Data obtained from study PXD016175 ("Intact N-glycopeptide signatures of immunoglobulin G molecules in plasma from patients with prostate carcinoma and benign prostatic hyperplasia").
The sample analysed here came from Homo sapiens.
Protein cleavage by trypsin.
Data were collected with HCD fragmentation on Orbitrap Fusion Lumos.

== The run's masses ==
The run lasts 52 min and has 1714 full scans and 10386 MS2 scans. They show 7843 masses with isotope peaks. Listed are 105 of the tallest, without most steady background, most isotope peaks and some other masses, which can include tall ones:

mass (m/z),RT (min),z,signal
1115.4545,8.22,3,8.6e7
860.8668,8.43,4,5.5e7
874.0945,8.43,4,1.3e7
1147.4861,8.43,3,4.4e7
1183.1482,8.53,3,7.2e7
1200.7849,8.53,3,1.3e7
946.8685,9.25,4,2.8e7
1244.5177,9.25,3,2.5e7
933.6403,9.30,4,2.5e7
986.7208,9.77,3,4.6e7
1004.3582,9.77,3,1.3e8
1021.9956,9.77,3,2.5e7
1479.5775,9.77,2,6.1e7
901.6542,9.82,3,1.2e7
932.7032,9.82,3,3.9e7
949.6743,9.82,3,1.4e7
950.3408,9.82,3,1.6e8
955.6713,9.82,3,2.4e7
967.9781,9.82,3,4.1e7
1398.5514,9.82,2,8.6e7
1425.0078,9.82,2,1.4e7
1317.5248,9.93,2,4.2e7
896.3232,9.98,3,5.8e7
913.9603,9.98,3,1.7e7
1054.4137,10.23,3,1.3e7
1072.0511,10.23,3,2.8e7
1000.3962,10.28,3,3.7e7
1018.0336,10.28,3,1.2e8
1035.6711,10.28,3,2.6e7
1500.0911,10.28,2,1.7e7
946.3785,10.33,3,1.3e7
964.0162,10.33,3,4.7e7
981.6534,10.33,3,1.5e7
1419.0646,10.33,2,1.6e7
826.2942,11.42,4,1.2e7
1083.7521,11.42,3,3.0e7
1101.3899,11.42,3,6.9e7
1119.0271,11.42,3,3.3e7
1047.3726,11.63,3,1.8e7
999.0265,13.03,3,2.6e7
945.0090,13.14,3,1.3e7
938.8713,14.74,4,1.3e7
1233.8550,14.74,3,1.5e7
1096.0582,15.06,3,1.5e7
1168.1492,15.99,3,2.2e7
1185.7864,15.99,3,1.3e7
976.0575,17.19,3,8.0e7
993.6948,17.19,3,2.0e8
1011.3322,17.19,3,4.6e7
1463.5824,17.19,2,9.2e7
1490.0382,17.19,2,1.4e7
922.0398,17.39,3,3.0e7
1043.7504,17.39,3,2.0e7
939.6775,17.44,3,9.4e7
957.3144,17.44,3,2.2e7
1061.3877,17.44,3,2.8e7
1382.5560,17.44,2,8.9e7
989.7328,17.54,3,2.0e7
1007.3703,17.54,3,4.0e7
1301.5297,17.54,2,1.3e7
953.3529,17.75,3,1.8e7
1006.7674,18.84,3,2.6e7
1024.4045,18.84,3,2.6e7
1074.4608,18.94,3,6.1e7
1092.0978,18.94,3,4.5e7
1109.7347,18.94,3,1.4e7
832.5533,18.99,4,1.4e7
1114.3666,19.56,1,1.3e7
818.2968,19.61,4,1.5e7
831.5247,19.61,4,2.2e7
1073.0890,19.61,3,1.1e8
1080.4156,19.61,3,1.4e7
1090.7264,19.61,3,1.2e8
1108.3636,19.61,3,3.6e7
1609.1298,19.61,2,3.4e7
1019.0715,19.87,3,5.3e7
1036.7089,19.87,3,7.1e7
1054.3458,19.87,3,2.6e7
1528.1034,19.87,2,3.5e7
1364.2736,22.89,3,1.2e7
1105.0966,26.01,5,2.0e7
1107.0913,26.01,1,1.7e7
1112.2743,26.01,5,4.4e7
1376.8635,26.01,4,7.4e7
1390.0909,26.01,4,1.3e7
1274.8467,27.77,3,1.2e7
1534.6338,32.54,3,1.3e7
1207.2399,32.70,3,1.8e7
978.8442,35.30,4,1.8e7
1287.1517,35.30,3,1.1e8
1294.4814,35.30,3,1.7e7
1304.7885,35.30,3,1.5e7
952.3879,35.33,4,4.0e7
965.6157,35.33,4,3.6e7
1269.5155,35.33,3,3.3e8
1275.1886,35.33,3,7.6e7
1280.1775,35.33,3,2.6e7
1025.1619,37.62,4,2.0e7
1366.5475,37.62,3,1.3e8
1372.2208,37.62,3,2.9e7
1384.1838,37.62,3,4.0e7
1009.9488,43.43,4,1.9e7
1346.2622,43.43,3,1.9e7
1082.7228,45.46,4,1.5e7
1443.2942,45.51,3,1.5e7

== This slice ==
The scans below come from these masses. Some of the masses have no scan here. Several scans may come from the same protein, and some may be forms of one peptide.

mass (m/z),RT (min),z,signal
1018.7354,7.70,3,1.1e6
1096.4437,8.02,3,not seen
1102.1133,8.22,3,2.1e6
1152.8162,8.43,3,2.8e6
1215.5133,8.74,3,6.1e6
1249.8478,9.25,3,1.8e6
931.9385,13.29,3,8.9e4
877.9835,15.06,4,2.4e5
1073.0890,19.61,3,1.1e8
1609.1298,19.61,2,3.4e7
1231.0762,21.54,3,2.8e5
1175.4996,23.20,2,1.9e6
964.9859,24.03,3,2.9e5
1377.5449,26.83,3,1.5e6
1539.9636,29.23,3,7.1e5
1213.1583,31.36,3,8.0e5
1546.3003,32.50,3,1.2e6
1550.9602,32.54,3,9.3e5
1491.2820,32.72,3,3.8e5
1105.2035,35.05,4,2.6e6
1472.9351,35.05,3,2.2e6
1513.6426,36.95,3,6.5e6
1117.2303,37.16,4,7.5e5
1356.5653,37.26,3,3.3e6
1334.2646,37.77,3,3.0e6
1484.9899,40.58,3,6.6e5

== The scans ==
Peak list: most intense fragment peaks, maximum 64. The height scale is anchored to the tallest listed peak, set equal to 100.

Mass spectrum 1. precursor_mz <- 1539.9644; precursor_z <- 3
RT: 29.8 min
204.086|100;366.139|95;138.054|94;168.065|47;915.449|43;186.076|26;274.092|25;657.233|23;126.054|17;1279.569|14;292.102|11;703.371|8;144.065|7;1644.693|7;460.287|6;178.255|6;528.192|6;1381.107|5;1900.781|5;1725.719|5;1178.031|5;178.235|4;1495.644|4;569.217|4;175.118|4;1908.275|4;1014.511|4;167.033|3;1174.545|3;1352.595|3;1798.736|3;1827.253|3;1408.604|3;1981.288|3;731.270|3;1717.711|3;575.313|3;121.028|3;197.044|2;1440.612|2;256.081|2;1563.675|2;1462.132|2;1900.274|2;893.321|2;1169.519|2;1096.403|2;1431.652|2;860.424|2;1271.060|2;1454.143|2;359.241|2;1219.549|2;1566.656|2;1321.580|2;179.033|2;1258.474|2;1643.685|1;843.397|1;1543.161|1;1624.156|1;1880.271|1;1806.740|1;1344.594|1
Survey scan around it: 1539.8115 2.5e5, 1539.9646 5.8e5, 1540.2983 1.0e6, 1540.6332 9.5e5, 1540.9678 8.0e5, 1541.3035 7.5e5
Best hit: GLTFQQN[+2262.8143]ASSM[+15.9949]C[+57.0215]VPDQDTAIR (fairly high)
Source protein: Immunoglobulin heavy constant mu (IGHM, P01871) (or a close relative)
Matched peaks: 175.118: y1 | 359.241: y3 | 460.287: y4 | 575.313: y5 | 703.371: y6 | 915.449: y8 | 1014.511: y9 | 1174.545: y10 | 1321.580: y11 | 1408.604: y12 | 1495.644: y13 | 860.424: b8 | 1440.612: b13 | 1431.652: y13-CH4SO | 843.397: b8-NH3 | 138.054: HexNAc fragment oxonium | 144.065: HexNAc fragment oxonium | 168.065: HexNAc-2H2O oxonium | 186.076: HexNAc-H2O oxonium | 204.086: HexNAc oxonium | 274.092: NeuAc-H2O oxonium | 292.102: NeuAc oxonium | 366.139: HexHexNAc oxonium | 528.192: Hex2HexNAc oxonium | 657.233: HexHexNAcNeuAc oxonium | 1178.031: Y0++ | 1279.569: Y1++ | 1352.595: Y1+Fuc++ | 1381.107: Y2++ | 1454.143: Y2+Fuc++ | 1462.132: Y3++ | 1543.161: Y4++

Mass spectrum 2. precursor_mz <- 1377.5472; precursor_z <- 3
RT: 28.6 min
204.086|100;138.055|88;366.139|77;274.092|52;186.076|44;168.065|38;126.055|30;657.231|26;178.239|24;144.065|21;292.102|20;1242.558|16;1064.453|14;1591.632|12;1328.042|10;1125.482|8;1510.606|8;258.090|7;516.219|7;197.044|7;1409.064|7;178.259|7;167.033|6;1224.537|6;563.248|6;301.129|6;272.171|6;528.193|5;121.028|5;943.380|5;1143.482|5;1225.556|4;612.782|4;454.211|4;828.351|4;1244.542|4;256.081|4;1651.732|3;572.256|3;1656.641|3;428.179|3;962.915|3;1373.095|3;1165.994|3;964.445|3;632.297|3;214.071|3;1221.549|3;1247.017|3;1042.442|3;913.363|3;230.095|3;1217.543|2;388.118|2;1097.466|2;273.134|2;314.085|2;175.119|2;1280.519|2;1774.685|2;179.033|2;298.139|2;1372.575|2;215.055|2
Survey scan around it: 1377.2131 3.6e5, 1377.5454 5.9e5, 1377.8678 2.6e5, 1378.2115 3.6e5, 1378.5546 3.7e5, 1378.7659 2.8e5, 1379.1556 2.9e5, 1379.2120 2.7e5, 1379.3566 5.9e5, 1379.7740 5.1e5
Best hit: no reliable match

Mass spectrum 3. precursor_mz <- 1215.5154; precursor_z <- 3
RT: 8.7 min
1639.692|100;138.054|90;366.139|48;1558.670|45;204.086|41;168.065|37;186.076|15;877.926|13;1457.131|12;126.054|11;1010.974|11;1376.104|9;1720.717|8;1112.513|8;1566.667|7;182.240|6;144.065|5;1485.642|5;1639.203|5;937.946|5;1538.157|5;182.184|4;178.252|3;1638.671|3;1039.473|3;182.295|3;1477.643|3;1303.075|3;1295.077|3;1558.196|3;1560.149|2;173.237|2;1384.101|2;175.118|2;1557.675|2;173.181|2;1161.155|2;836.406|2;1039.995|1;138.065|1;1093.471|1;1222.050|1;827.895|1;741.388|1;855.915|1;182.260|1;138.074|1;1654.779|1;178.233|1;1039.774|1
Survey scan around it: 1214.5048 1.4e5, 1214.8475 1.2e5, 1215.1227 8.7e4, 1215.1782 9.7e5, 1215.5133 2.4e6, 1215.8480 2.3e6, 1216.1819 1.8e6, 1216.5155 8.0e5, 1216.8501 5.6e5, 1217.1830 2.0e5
Best hit: unknown

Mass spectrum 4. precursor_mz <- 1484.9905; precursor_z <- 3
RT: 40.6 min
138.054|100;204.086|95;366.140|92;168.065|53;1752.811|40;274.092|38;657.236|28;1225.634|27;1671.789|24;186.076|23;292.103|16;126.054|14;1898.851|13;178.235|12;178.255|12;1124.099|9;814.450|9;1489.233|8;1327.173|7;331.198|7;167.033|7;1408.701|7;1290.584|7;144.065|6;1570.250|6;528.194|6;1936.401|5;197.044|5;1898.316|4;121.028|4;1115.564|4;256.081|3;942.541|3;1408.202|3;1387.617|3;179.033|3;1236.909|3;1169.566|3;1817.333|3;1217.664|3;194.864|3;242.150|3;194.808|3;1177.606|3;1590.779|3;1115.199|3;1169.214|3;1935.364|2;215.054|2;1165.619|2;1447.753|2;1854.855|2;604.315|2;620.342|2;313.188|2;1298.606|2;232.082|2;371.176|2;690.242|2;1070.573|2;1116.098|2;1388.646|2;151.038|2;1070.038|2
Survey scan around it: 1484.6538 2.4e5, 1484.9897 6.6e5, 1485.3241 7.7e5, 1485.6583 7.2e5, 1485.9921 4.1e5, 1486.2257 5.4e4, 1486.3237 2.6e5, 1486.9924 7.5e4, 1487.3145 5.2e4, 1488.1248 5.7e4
Best hit: LQAPLN[+2204.7724]YTEFQKPIC[+57.0215]LPSK at M+1 (fairly high)
Source protein: Plasma kallikrein (KLKB1, P03952)
Matched peaks: 331.198: y3 | 604.315: y5 | 814.450: y7 | 942.541: y8 | 1217.664: y10 | 1447.753: y12 | 242.150: b2 | 313.188: b3 | 1177.606: b10 | 620.342: b6-NH3 | 138.054: HexNAc fragment oxonium | 144.065: HexNAc fragment oxonium | 168.065: HexNAc-2H2O oxonium | 186.076: HexNAc-H2O oxonium | 204.086: HexNAc oxonium | 274.092: NeuAc-H2O oxonium | 292.103: NeuAc oxonium | 366.140: HexHexNAc oxonium | 528.194: Hex2HexNAc oxonium | 657.236: HexHexNAcNeuAc oxonium | 1124.099: Y0++ | 1225.634: Y1++ | 1327.173: Y2++ | 1408.202: Y3++ | 1489.233: Y4++ | 1570.250: Y5++ | 371.176: int. PIC[+57.0215] | 1408.701: Y3++ M+1

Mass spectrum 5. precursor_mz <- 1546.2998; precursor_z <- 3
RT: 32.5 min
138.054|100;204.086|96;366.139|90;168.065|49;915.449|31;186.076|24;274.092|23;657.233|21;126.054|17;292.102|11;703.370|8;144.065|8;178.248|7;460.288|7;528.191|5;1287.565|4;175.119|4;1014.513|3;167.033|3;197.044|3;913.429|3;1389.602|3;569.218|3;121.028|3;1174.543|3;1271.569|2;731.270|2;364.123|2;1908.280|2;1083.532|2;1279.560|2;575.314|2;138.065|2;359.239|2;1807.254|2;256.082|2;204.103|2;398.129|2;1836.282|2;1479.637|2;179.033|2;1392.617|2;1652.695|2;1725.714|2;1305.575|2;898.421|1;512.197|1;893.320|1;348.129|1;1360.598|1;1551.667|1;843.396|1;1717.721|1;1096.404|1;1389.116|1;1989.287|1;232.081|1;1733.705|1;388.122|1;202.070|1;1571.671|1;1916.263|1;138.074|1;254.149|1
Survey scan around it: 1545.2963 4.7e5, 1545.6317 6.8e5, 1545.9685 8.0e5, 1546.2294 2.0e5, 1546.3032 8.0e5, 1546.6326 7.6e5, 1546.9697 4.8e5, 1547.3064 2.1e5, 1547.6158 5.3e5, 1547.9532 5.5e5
Best hit: no confident match

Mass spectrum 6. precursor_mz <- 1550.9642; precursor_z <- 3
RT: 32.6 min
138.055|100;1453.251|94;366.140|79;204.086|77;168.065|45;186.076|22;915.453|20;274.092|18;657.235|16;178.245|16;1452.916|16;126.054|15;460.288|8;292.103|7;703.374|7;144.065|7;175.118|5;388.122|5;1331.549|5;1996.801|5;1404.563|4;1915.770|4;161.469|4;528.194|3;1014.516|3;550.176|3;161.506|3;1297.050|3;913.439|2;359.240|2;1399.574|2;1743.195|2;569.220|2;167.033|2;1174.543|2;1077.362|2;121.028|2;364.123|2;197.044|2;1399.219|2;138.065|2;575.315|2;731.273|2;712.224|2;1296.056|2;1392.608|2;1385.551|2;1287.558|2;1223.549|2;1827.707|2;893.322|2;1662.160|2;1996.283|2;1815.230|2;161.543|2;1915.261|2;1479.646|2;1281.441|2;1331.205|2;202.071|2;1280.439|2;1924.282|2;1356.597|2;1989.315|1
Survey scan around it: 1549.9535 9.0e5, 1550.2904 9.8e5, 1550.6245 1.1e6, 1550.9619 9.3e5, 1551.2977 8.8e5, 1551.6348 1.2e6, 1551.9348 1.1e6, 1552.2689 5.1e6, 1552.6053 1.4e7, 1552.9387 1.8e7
Best hit: no peptide assigned

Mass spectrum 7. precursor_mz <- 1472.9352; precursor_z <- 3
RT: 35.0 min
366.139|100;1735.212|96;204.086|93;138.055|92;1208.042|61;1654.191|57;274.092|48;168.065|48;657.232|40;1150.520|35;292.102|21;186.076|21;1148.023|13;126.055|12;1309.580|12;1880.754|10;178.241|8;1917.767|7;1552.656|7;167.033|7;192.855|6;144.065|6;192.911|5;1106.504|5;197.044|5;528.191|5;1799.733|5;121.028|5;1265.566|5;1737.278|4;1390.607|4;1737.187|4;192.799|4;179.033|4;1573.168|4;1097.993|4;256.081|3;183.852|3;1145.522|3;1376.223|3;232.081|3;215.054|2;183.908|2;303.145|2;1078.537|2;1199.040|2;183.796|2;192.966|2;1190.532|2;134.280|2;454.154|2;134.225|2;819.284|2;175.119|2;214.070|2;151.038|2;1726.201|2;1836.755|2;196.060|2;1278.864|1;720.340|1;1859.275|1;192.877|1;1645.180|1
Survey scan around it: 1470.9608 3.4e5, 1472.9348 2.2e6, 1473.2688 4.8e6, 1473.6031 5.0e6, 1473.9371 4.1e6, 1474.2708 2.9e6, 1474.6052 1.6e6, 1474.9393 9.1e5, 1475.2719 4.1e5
Best hit: none found

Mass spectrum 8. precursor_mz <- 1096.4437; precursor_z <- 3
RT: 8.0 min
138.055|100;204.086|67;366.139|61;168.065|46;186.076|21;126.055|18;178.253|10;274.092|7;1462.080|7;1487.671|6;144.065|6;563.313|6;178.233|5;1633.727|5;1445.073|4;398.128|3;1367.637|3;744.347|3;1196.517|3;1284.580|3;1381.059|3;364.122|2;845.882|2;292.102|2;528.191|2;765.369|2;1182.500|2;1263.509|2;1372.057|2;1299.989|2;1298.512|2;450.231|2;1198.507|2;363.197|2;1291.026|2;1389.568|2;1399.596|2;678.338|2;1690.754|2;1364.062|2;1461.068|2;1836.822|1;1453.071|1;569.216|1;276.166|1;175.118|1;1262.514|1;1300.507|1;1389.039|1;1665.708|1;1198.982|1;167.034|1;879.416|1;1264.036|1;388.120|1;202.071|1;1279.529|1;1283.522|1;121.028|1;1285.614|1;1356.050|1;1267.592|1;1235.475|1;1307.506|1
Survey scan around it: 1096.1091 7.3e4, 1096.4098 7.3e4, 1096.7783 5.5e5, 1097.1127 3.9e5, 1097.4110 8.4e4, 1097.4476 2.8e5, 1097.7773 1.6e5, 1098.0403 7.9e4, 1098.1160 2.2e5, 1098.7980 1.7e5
Best hit: YKN[+2001.6931]NSDISSTR at M+1 (fairly high)
Source protein: Immunoglobulin heavy constant mu (IGHM, P01871)
Matched peaks: 175.118: y1 | 276.166: y2 | 363.197: y3 | 450.231: y4 | 563.313: y5 | 678.338: y6 | 765.369: y7 | 879.416: y8 | 138.055: HexNAc fragment oxonium | 144.065: HexNAc fragment oxonium | 168.065: HexNAc-2H2O oxonium | 186.076: HexNAc-H2O oxonium | 204.086: HexNAc oxonium | 274.092: NeuAc-H2O oxonium | 292.102: NeuAc oxonium | 366.139: HexHexNAc oxonium | 528.191: Hex2HexNAc oxonium | 744.347: Y1++ | 845.882: Y2++

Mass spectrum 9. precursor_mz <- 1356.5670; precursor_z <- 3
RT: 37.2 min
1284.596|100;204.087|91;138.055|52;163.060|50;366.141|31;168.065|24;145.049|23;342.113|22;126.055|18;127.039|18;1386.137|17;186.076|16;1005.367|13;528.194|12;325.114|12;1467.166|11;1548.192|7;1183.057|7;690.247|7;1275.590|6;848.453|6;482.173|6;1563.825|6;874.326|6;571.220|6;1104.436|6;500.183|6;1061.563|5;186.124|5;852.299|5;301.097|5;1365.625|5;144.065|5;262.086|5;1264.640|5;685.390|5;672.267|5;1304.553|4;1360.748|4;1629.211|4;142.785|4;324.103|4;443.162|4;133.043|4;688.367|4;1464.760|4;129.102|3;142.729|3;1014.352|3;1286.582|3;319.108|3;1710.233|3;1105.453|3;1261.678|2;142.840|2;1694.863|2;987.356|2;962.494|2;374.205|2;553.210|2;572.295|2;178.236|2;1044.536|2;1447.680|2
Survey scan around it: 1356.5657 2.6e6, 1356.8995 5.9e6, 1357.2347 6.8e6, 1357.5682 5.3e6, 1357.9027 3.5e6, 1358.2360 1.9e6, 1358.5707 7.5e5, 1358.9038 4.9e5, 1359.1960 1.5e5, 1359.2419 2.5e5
Best hit: STGKPTLYN[+1702.5813]VSLVMSDTAGTC[+57.0215]Y (fairly high)
Source protein: Immunoglobulin mu heavy chain (P0DOX6)
Matched peaks: 342.113: y2 | 443.162: y3 | 500.183: y4 | 571.220: y5 | 672.267: y6 | 874.326: y8 | 1005.367: y9 | 1104.436: y10 | 1304.553: y12 | 374.205: b4 | 685.390: b7 | 848.453: b8 | 962.494: b9 | 1061.563: b10 | 1261.678: b12 | 1360.748: b13 | 324.103: y2-H2O | 482.173: y4-H2O | 553.210: y5-H2O | 987.356: y9-H2O | 1044.536: b10-NH3 | 138.055: HexNAc fragment oxonium | 144.065: HexNAc fragment oxonium | 168.065: HexNAc-2H2O oxonium | 186.076: HexNAc-H2O oxonium | 204.087: HexNAc oxonium | 366.141: HexHexNAc oxonium | 528.194: Hex2HexNAc oxonium | 1183.057: Y0++ | 1284.596: Y1++ | 1386.137: Y2++ | 1467.166: Y3++ | 1548.192: Y4++ | 1629.211: Y5++ | 186.124: int. GK | 262.086: int. TC[+57.0215] | 301.097: int. GTC[+57.0215]-H2O | 319.108: int. GTC[+57.0215] | 688.367: int. PTLYNV | 133.043: C(cam) immonium

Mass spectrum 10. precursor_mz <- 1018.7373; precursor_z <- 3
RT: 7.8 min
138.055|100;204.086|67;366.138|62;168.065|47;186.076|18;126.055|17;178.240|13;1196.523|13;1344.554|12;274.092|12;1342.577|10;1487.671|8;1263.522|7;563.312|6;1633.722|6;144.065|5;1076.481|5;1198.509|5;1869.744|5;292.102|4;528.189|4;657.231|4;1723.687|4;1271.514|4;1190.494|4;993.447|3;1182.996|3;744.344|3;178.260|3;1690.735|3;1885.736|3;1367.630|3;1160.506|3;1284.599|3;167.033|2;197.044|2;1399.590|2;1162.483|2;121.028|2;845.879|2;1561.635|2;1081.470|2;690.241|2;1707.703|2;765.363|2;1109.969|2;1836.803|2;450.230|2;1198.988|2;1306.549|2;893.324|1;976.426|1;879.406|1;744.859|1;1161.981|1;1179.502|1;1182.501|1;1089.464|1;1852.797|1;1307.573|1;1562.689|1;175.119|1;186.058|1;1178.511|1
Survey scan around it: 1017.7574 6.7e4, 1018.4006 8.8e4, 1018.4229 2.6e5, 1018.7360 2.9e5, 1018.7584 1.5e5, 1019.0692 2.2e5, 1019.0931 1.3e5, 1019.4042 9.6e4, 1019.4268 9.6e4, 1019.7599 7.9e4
Best hit: NNSDISSTR plus an N-glycan near 2061 Da; its composition is open (fairly high)
Source protein: Immunoglobulin heavy constant mu (IGHM, P01871)
Matched peaks: 175.119: y1 | 450.230: y4 | 563.312: y5 | 765.363: y7 | 879.406: y8 | 138.055: HexNAc fragment oxonium | 144.065: HexNAc fragment oxonium | 168.065: HexNAc-2H2O oxonium | 186.076: HexNAc-H2O oxonium | 204.086: HexNAc oxonium | 366.138: HexHexNAc oxonium | 528.189: Hex2HexNAc oxonium | 993.447: Y0 | 1196.523: Y1 | 1342.577: Y1+Fuc | 1399.590: Y2

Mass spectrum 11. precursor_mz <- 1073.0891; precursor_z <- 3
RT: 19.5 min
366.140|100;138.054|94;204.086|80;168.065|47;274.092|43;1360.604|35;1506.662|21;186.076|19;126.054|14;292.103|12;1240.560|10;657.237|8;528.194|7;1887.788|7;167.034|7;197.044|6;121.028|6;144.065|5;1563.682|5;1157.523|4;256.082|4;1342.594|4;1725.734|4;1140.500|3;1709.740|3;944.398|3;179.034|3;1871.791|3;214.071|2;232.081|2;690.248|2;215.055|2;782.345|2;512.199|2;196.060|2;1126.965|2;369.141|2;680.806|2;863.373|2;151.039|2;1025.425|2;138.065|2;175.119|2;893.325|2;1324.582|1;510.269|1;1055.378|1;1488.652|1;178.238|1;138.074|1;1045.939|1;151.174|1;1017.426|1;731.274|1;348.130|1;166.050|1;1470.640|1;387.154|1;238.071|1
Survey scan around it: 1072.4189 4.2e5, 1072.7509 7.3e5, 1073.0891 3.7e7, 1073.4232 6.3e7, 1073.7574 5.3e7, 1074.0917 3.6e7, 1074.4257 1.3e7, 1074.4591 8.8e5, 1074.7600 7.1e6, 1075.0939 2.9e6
Best hit: EEQFN[+2059.7349]STFR (fairly high)
Source protein: Immunoglobulin heavy constant gamma 2 (IGHG2, P01859)
Matched peaks: 175.119: y1 | 510.269: y4 | 387.154: b3 | 369.141: b3-H2O | 138.054: HexNAc fragment oxonium | 144.065: HexNAc fragment oxonium | 168.065: HexNAc-2H2O oxonium | 186.076: HexNAc-H2O oxonium | 204.086: HexNAc oxonium | 274.092: NeuAc-H2O oxonium | 292.103: NeuAc oxonium | 366.140: HexHexNAc oxonium | 512.199: HexHexNAcFuc oxonium | 528.194: Hex2HexNAc oxonium | 657.237: HexHexNAcNeuAc oxonium | 680.806: Y1++ | 782.345: Y2++ | 863.373: Y3++ | 944.398: Y4++ | 1025.425: Y5++ | 1157.523: Y0 | 1360.604: Y1 | 1506.662: Y1+Fuc | 1563.682: Y2 | 1709.740: Y2+Fuc | 1725.734: Y3 | 1887.788: Y4

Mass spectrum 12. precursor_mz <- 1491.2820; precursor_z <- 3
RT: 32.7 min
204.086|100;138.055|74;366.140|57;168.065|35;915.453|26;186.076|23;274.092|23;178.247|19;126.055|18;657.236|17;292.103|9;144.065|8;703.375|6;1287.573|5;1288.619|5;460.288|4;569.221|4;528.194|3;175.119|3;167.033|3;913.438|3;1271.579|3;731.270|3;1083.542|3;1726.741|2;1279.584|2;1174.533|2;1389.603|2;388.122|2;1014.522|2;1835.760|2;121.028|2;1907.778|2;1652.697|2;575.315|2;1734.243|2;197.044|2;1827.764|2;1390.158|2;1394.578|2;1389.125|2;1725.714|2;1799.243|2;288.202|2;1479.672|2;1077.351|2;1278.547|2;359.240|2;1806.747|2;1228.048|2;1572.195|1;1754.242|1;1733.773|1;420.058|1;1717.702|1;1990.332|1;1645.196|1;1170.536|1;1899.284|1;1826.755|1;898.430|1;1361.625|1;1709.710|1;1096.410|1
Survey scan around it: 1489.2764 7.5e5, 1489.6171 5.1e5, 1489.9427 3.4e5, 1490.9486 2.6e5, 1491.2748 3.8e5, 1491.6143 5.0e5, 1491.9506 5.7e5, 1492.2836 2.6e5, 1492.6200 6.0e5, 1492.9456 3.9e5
Best hit: unknown

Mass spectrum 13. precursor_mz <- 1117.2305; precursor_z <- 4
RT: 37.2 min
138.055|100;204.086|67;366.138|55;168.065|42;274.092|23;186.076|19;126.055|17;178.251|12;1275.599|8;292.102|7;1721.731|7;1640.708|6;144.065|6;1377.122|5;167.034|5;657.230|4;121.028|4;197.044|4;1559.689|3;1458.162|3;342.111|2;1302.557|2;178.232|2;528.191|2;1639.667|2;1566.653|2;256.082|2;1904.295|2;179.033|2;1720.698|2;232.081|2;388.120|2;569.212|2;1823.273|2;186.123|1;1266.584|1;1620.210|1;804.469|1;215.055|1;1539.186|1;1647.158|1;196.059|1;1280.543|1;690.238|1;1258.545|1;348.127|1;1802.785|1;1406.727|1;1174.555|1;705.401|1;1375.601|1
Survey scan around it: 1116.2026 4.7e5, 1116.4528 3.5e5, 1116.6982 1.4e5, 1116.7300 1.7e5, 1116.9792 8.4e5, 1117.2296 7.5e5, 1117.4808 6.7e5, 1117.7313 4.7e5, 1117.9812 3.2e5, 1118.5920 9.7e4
Best hit: unidentified

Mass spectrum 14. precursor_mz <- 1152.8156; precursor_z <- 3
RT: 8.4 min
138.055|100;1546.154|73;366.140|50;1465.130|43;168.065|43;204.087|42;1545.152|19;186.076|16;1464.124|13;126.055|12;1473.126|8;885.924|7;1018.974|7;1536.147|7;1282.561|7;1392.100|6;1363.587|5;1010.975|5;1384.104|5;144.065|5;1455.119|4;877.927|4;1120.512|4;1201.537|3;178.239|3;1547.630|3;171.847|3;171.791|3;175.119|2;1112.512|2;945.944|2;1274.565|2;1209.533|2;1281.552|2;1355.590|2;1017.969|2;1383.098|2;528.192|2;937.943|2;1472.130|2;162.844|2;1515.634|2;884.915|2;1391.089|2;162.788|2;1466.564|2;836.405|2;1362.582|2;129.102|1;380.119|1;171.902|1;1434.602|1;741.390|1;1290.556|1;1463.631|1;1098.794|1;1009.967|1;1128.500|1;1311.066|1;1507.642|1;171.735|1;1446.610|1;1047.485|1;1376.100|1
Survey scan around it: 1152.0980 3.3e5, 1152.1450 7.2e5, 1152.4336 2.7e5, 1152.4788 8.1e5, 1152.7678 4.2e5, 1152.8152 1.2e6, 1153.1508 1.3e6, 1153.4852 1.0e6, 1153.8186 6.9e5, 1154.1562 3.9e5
Best hit: unknown

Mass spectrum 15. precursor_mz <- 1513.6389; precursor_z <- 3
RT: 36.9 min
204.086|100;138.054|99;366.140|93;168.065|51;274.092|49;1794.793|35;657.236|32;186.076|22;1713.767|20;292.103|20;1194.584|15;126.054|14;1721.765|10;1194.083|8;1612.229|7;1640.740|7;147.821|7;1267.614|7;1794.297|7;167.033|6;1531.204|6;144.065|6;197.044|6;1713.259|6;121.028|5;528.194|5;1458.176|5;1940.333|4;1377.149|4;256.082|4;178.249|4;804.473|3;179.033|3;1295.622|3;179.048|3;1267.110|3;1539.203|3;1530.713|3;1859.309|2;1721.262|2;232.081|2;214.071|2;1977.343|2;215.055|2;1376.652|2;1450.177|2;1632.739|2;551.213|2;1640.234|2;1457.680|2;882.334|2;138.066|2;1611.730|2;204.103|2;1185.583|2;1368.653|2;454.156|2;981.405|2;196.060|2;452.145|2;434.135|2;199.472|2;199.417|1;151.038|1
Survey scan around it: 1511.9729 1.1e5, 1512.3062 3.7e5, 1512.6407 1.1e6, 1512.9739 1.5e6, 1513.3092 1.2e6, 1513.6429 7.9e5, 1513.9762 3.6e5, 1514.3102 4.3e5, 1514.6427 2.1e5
Best hit: no reliable match

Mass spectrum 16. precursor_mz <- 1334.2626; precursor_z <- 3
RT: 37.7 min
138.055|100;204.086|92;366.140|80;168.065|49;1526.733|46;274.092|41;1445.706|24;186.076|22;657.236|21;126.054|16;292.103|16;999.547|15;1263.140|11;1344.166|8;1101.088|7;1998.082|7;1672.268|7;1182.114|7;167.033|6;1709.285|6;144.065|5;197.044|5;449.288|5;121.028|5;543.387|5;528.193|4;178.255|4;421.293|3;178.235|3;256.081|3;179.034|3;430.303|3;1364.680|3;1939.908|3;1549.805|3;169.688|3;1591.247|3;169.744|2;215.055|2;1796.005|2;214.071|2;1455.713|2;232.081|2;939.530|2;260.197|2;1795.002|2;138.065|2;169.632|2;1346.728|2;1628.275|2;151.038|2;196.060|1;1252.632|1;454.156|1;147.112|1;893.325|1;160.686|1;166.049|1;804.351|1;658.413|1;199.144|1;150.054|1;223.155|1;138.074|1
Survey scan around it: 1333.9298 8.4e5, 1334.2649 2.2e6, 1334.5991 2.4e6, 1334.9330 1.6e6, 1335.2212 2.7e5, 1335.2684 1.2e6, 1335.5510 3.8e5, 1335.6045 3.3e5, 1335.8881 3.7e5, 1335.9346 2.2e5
Best hit: VVLHPN[+2204.7724]YSQVDIGLIK at M+1 (fairly high)
Source protein: Haptoglobin (HP, P00738)
Matched peaks: 147.112: y1 | 260.197: y2 | 430.303: y4 | 543.387: y5 | 658.413: y6 | 1346.728: y12 | 199.144: b2 | 449.288: b4 | 1252.632: b11 | 421.293: a4 | 138.055: HexNAc fragment oxonium | 144.065: HexNAc fragment oxonium | 168.065: HexNAc-2H2O oxonium | 186.076: HexNAc-H2O oxonium | 204.086: HexNAc oxonium | 274.092: NeuAc-H2O oxonium | 292.103: NeuAc oxonium | 366.140: HexHexNAc oxonium | 528.193: Hex2HexNAc oxonium | 657.236: HexHexNAcNeuAc oxonium | 999.547: Y1++ | 1101.088: Y2++ | 1182.114: Y3++ | 1263.140: Y4++ | 1344.166: Y5++ | 1795.002: Y0 | 1998.082: Y1 | 1796.005: Y0 M+1

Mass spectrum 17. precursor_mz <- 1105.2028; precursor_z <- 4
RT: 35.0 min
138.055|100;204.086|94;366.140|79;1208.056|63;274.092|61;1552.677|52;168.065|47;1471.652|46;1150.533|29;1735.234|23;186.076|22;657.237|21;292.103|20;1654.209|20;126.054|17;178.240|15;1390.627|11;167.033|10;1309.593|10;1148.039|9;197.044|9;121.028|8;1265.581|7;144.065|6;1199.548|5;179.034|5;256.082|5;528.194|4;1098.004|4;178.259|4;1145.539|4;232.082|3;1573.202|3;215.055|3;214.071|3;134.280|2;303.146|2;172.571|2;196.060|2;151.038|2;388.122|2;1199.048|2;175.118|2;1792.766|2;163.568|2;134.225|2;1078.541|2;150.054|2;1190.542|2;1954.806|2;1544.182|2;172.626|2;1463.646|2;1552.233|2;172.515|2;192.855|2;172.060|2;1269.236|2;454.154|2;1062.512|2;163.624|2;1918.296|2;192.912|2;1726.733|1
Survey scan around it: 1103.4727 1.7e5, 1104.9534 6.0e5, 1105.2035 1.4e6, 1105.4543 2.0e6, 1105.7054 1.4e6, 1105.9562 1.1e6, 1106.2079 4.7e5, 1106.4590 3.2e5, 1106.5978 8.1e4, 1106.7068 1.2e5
Best hit: not identified

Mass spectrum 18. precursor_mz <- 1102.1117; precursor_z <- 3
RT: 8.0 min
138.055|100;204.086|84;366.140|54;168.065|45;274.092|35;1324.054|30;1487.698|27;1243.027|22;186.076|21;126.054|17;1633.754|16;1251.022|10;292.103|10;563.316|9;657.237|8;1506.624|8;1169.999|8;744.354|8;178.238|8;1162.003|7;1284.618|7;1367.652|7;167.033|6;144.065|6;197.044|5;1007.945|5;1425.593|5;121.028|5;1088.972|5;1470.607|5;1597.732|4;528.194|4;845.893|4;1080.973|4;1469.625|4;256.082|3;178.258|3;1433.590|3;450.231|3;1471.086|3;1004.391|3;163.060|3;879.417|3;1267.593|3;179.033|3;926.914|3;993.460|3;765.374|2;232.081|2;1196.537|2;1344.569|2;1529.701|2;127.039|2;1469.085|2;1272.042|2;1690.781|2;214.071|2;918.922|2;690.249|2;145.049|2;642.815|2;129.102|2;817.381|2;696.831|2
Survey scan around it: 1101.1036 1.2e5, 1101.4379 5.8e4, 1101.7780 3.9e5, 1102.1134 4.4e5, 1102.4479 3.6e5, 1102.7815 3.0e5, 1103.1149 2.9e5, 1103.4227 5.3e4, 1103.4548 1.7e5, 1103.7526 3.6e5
Best hit: YKN[+2018.7084]NSDISSTR at M+1 (fairly high)
Source protein: Immunoglobulin heavy constant mu (IGHM, P01871)
Matched peaks: 450.231: y4 | 563.316: y5 | 765.374: y7 | 879.417: y8 | 993.460: y9 | 817.381: b7-H2O | 138.055: HexNAc fragment oxonium | 144.065: HexNAc fragment oxonium | 168.065: HexNAc-2H2O oxonium | 186.076: HexNAc-H2O oxonium | 204.086: HexNAc oxonium | 274.092: NeuAc-H2O oxonium | 292.103: NeuAc oxonium | 366.140: HexHexNAc oxonium | 528.194: Hex2HexNAc oxonium | 642.815: Y0++ | 657.237: HexHexNAcNeuAc oxonium | 744.354: Y1++ | 845.893: Y2++ | 918.922: Y2+Fuc++ | 926.914: Y3++ | 1007.945: Y4++ | 1088.972: Y5++ | 1284.618: Y0 | 1487.698: Y1 | 1633.754: Y1+Fuc | 1690.781: Y2

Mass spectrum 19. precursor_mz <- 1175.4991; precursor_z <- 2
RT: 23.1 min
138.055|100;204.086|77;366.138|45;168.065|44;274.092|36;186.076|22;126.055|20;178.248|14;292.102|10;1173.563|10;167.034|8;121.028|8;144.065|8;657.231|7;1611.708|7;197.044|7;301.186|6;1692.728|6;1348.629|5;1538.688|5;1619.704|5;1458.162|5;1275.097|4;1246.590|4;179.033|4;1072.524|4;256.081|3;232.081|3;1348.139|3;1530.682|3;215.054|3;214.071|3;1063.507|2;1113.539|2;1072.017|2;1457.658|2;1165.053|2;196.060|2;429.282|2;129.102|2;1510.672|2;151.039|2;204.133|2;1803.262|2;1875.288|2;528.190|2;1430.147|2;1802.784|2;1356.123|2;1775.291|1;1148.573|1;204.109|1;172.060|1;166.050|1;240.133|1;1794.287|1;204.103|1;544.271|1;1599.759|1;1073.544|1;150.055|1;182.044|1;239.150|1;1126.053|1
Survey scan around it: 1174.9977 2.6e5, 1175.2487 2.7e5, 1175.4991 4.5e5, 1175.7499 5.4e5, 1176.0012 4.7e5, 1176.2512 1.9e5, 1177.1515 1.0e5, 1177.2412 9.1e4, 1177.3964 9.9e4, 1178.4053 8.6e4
Best hit: no confident match

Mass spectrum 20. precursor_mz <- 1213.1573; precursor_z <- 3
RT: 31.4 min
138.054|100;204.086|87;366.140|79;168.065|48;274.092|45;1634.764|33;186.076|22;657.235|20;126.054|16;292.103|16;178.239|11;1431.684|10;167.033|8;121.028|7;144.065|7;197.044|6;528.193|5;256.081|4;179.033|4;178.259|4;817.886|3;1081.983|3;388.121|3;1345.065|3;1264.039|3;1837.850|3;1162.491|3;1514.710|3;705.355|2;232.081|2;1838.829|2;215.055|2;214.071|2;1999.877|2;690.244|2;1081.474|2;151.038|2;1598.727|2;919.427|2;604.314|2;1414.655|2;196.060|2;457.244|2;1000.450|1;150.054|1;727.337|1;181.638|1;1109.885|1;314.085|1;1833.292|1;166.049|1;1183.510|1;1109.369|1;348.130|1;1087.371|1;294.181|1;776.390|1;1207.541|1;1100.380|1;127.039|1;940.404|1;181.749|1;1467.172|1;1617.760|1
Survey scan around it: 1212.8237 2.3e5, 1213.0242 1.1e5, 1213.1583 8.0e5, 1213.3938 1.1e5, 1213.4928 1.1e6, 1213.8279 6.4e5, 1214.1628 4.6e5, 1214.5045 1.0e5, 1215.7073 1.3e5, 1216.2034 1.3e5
Best hit: LNAENN[+2204.7724]ATFYFK at M+1 (fairly high)
Source protein: Kininogen-1 (KNG1, P01042)
Matched peaks: 294.181: y2 | 457.244: y3 | 604.314: y4 | 705.355: y5 | 776.390: y6 | 727.337: b7 | 138.054: HexNAc fragment oxonium | 144.065: HexNAc fragment oxonium | 168.065: HexNAc-2H2O oxonium | 186.076: HexNAc-H2O oxonium | 204.086: HexNAc oxonium | 274.092: NeuAc-H2O oxonium | 292.103: NeuAc oxonium | 366.140: HexHexNAc oxonium | 528.193: Hex2HexNAc oxonium | 657.235: HexHexNAcNeuAc oxonium | 817.886: Y1++ | 919.427: Y2++ | 1000.450: Y3++ | 1081.474: Y4++ | 1431.684: Y0 | 1634.764: Y1 | 1837.850: Y2 | 1081.983: Y4++ M+1

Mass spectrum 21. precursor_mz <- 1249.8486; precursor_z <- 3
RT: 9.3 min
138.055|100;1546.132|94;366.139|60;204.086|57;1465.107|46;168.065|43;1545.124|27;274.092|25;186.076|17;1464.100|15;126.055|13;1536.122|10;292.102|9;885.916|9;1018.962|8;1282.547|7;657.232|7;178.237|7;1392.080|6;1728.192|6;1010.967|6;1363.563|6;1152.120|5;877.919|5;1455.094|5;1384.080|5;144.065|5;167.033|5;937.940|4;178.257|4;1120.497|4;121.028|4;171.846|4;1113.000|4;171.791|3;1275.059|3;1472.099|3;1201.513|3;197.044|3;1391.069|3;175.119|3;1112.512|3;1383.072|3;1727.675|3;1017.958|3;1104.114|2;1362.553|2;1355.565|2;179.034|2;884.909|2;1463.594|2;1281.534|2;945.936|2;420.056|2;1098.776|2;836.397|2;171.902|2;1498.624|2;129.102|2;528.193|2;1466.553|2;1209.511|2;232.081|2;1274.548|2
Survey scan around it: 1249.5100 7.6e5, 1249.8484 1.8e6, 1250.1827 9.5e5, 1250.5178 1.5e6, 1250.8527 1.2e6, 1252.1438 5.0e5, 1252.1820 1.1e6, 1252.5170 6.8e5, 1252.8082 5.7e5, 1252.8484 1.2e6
Best hit: unidentified

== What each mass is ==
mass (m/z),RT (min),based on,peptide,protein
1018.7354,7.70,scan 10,"NNSDISSTR, glycosylated (about 2061 Da of glycan, composition uncertain)",IGHM
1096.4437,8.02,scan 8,YKN[+2001.6931]NSDISSTR at M+1,IGHM
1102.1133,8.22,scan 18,YKN[+2018.7084]NSDISSTR at M+1,IGHM
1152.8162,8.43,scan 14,unknown,-
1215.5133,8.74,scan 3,unknown,-
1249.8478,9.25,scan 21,unknown,-
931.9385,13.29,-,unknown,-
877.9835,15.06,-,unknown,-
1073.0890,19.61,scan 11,EEQFN[+2059.7349]STFR,IGHG2
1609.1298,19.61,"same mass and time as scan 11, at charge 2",EEQFN[+2059.7349]STFR,IGHG2
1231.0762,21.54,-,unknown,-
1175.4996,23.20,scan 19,unknown,-
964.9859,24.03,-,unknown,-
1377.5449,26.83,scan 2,unknown,-
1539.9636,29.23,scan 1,GLTFQQN[+2262.8143]ASSM[+15.9949]C[+57.0215]VPDQDTAIR,IGHM (or a close relative)
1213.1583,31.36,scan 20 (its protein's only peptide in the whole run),LNAENN[+2204.7724]ATFYFK at M+1,KNG1 (rests on one peptide)
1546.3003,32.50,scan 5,unknown,-
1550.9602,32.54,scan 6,unknown,-
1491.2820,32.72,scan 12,unknown,-
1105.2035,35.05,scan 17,unknown,-
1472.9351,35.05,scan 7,unknown,-
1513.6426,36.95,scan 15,unknown,-
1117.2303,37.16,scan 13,unknown,-
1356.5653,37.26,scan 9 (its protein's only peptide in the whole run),STGKPTLYN[+1702.5813]VSLVMSDTAGTC[+57.0215]Y,Immunoglobulin mu heavy chain (P0DOX6) (rests on one peptide)
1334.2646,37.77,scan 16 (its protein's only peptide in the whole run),VVLHPN[+2204.7724]YSQVDIGLIK at M+1,HP (rests on one peptide)
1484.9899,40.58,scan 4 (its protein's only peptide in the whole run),LQAPLN[+2204.7724]YTEFQKPIC[+57.0215]LPSK at M+1,KLKB1 (rests on one peptide)

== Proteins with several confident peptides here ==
- Scans 1, 8, 10 and 18: 3 peptides of Immunoglobulin heavy constant mu (IGHM, P01871). These scans cover residues 44-54 and 203-223 of its 474 residues. 1 of the peptides could also come from a close relative.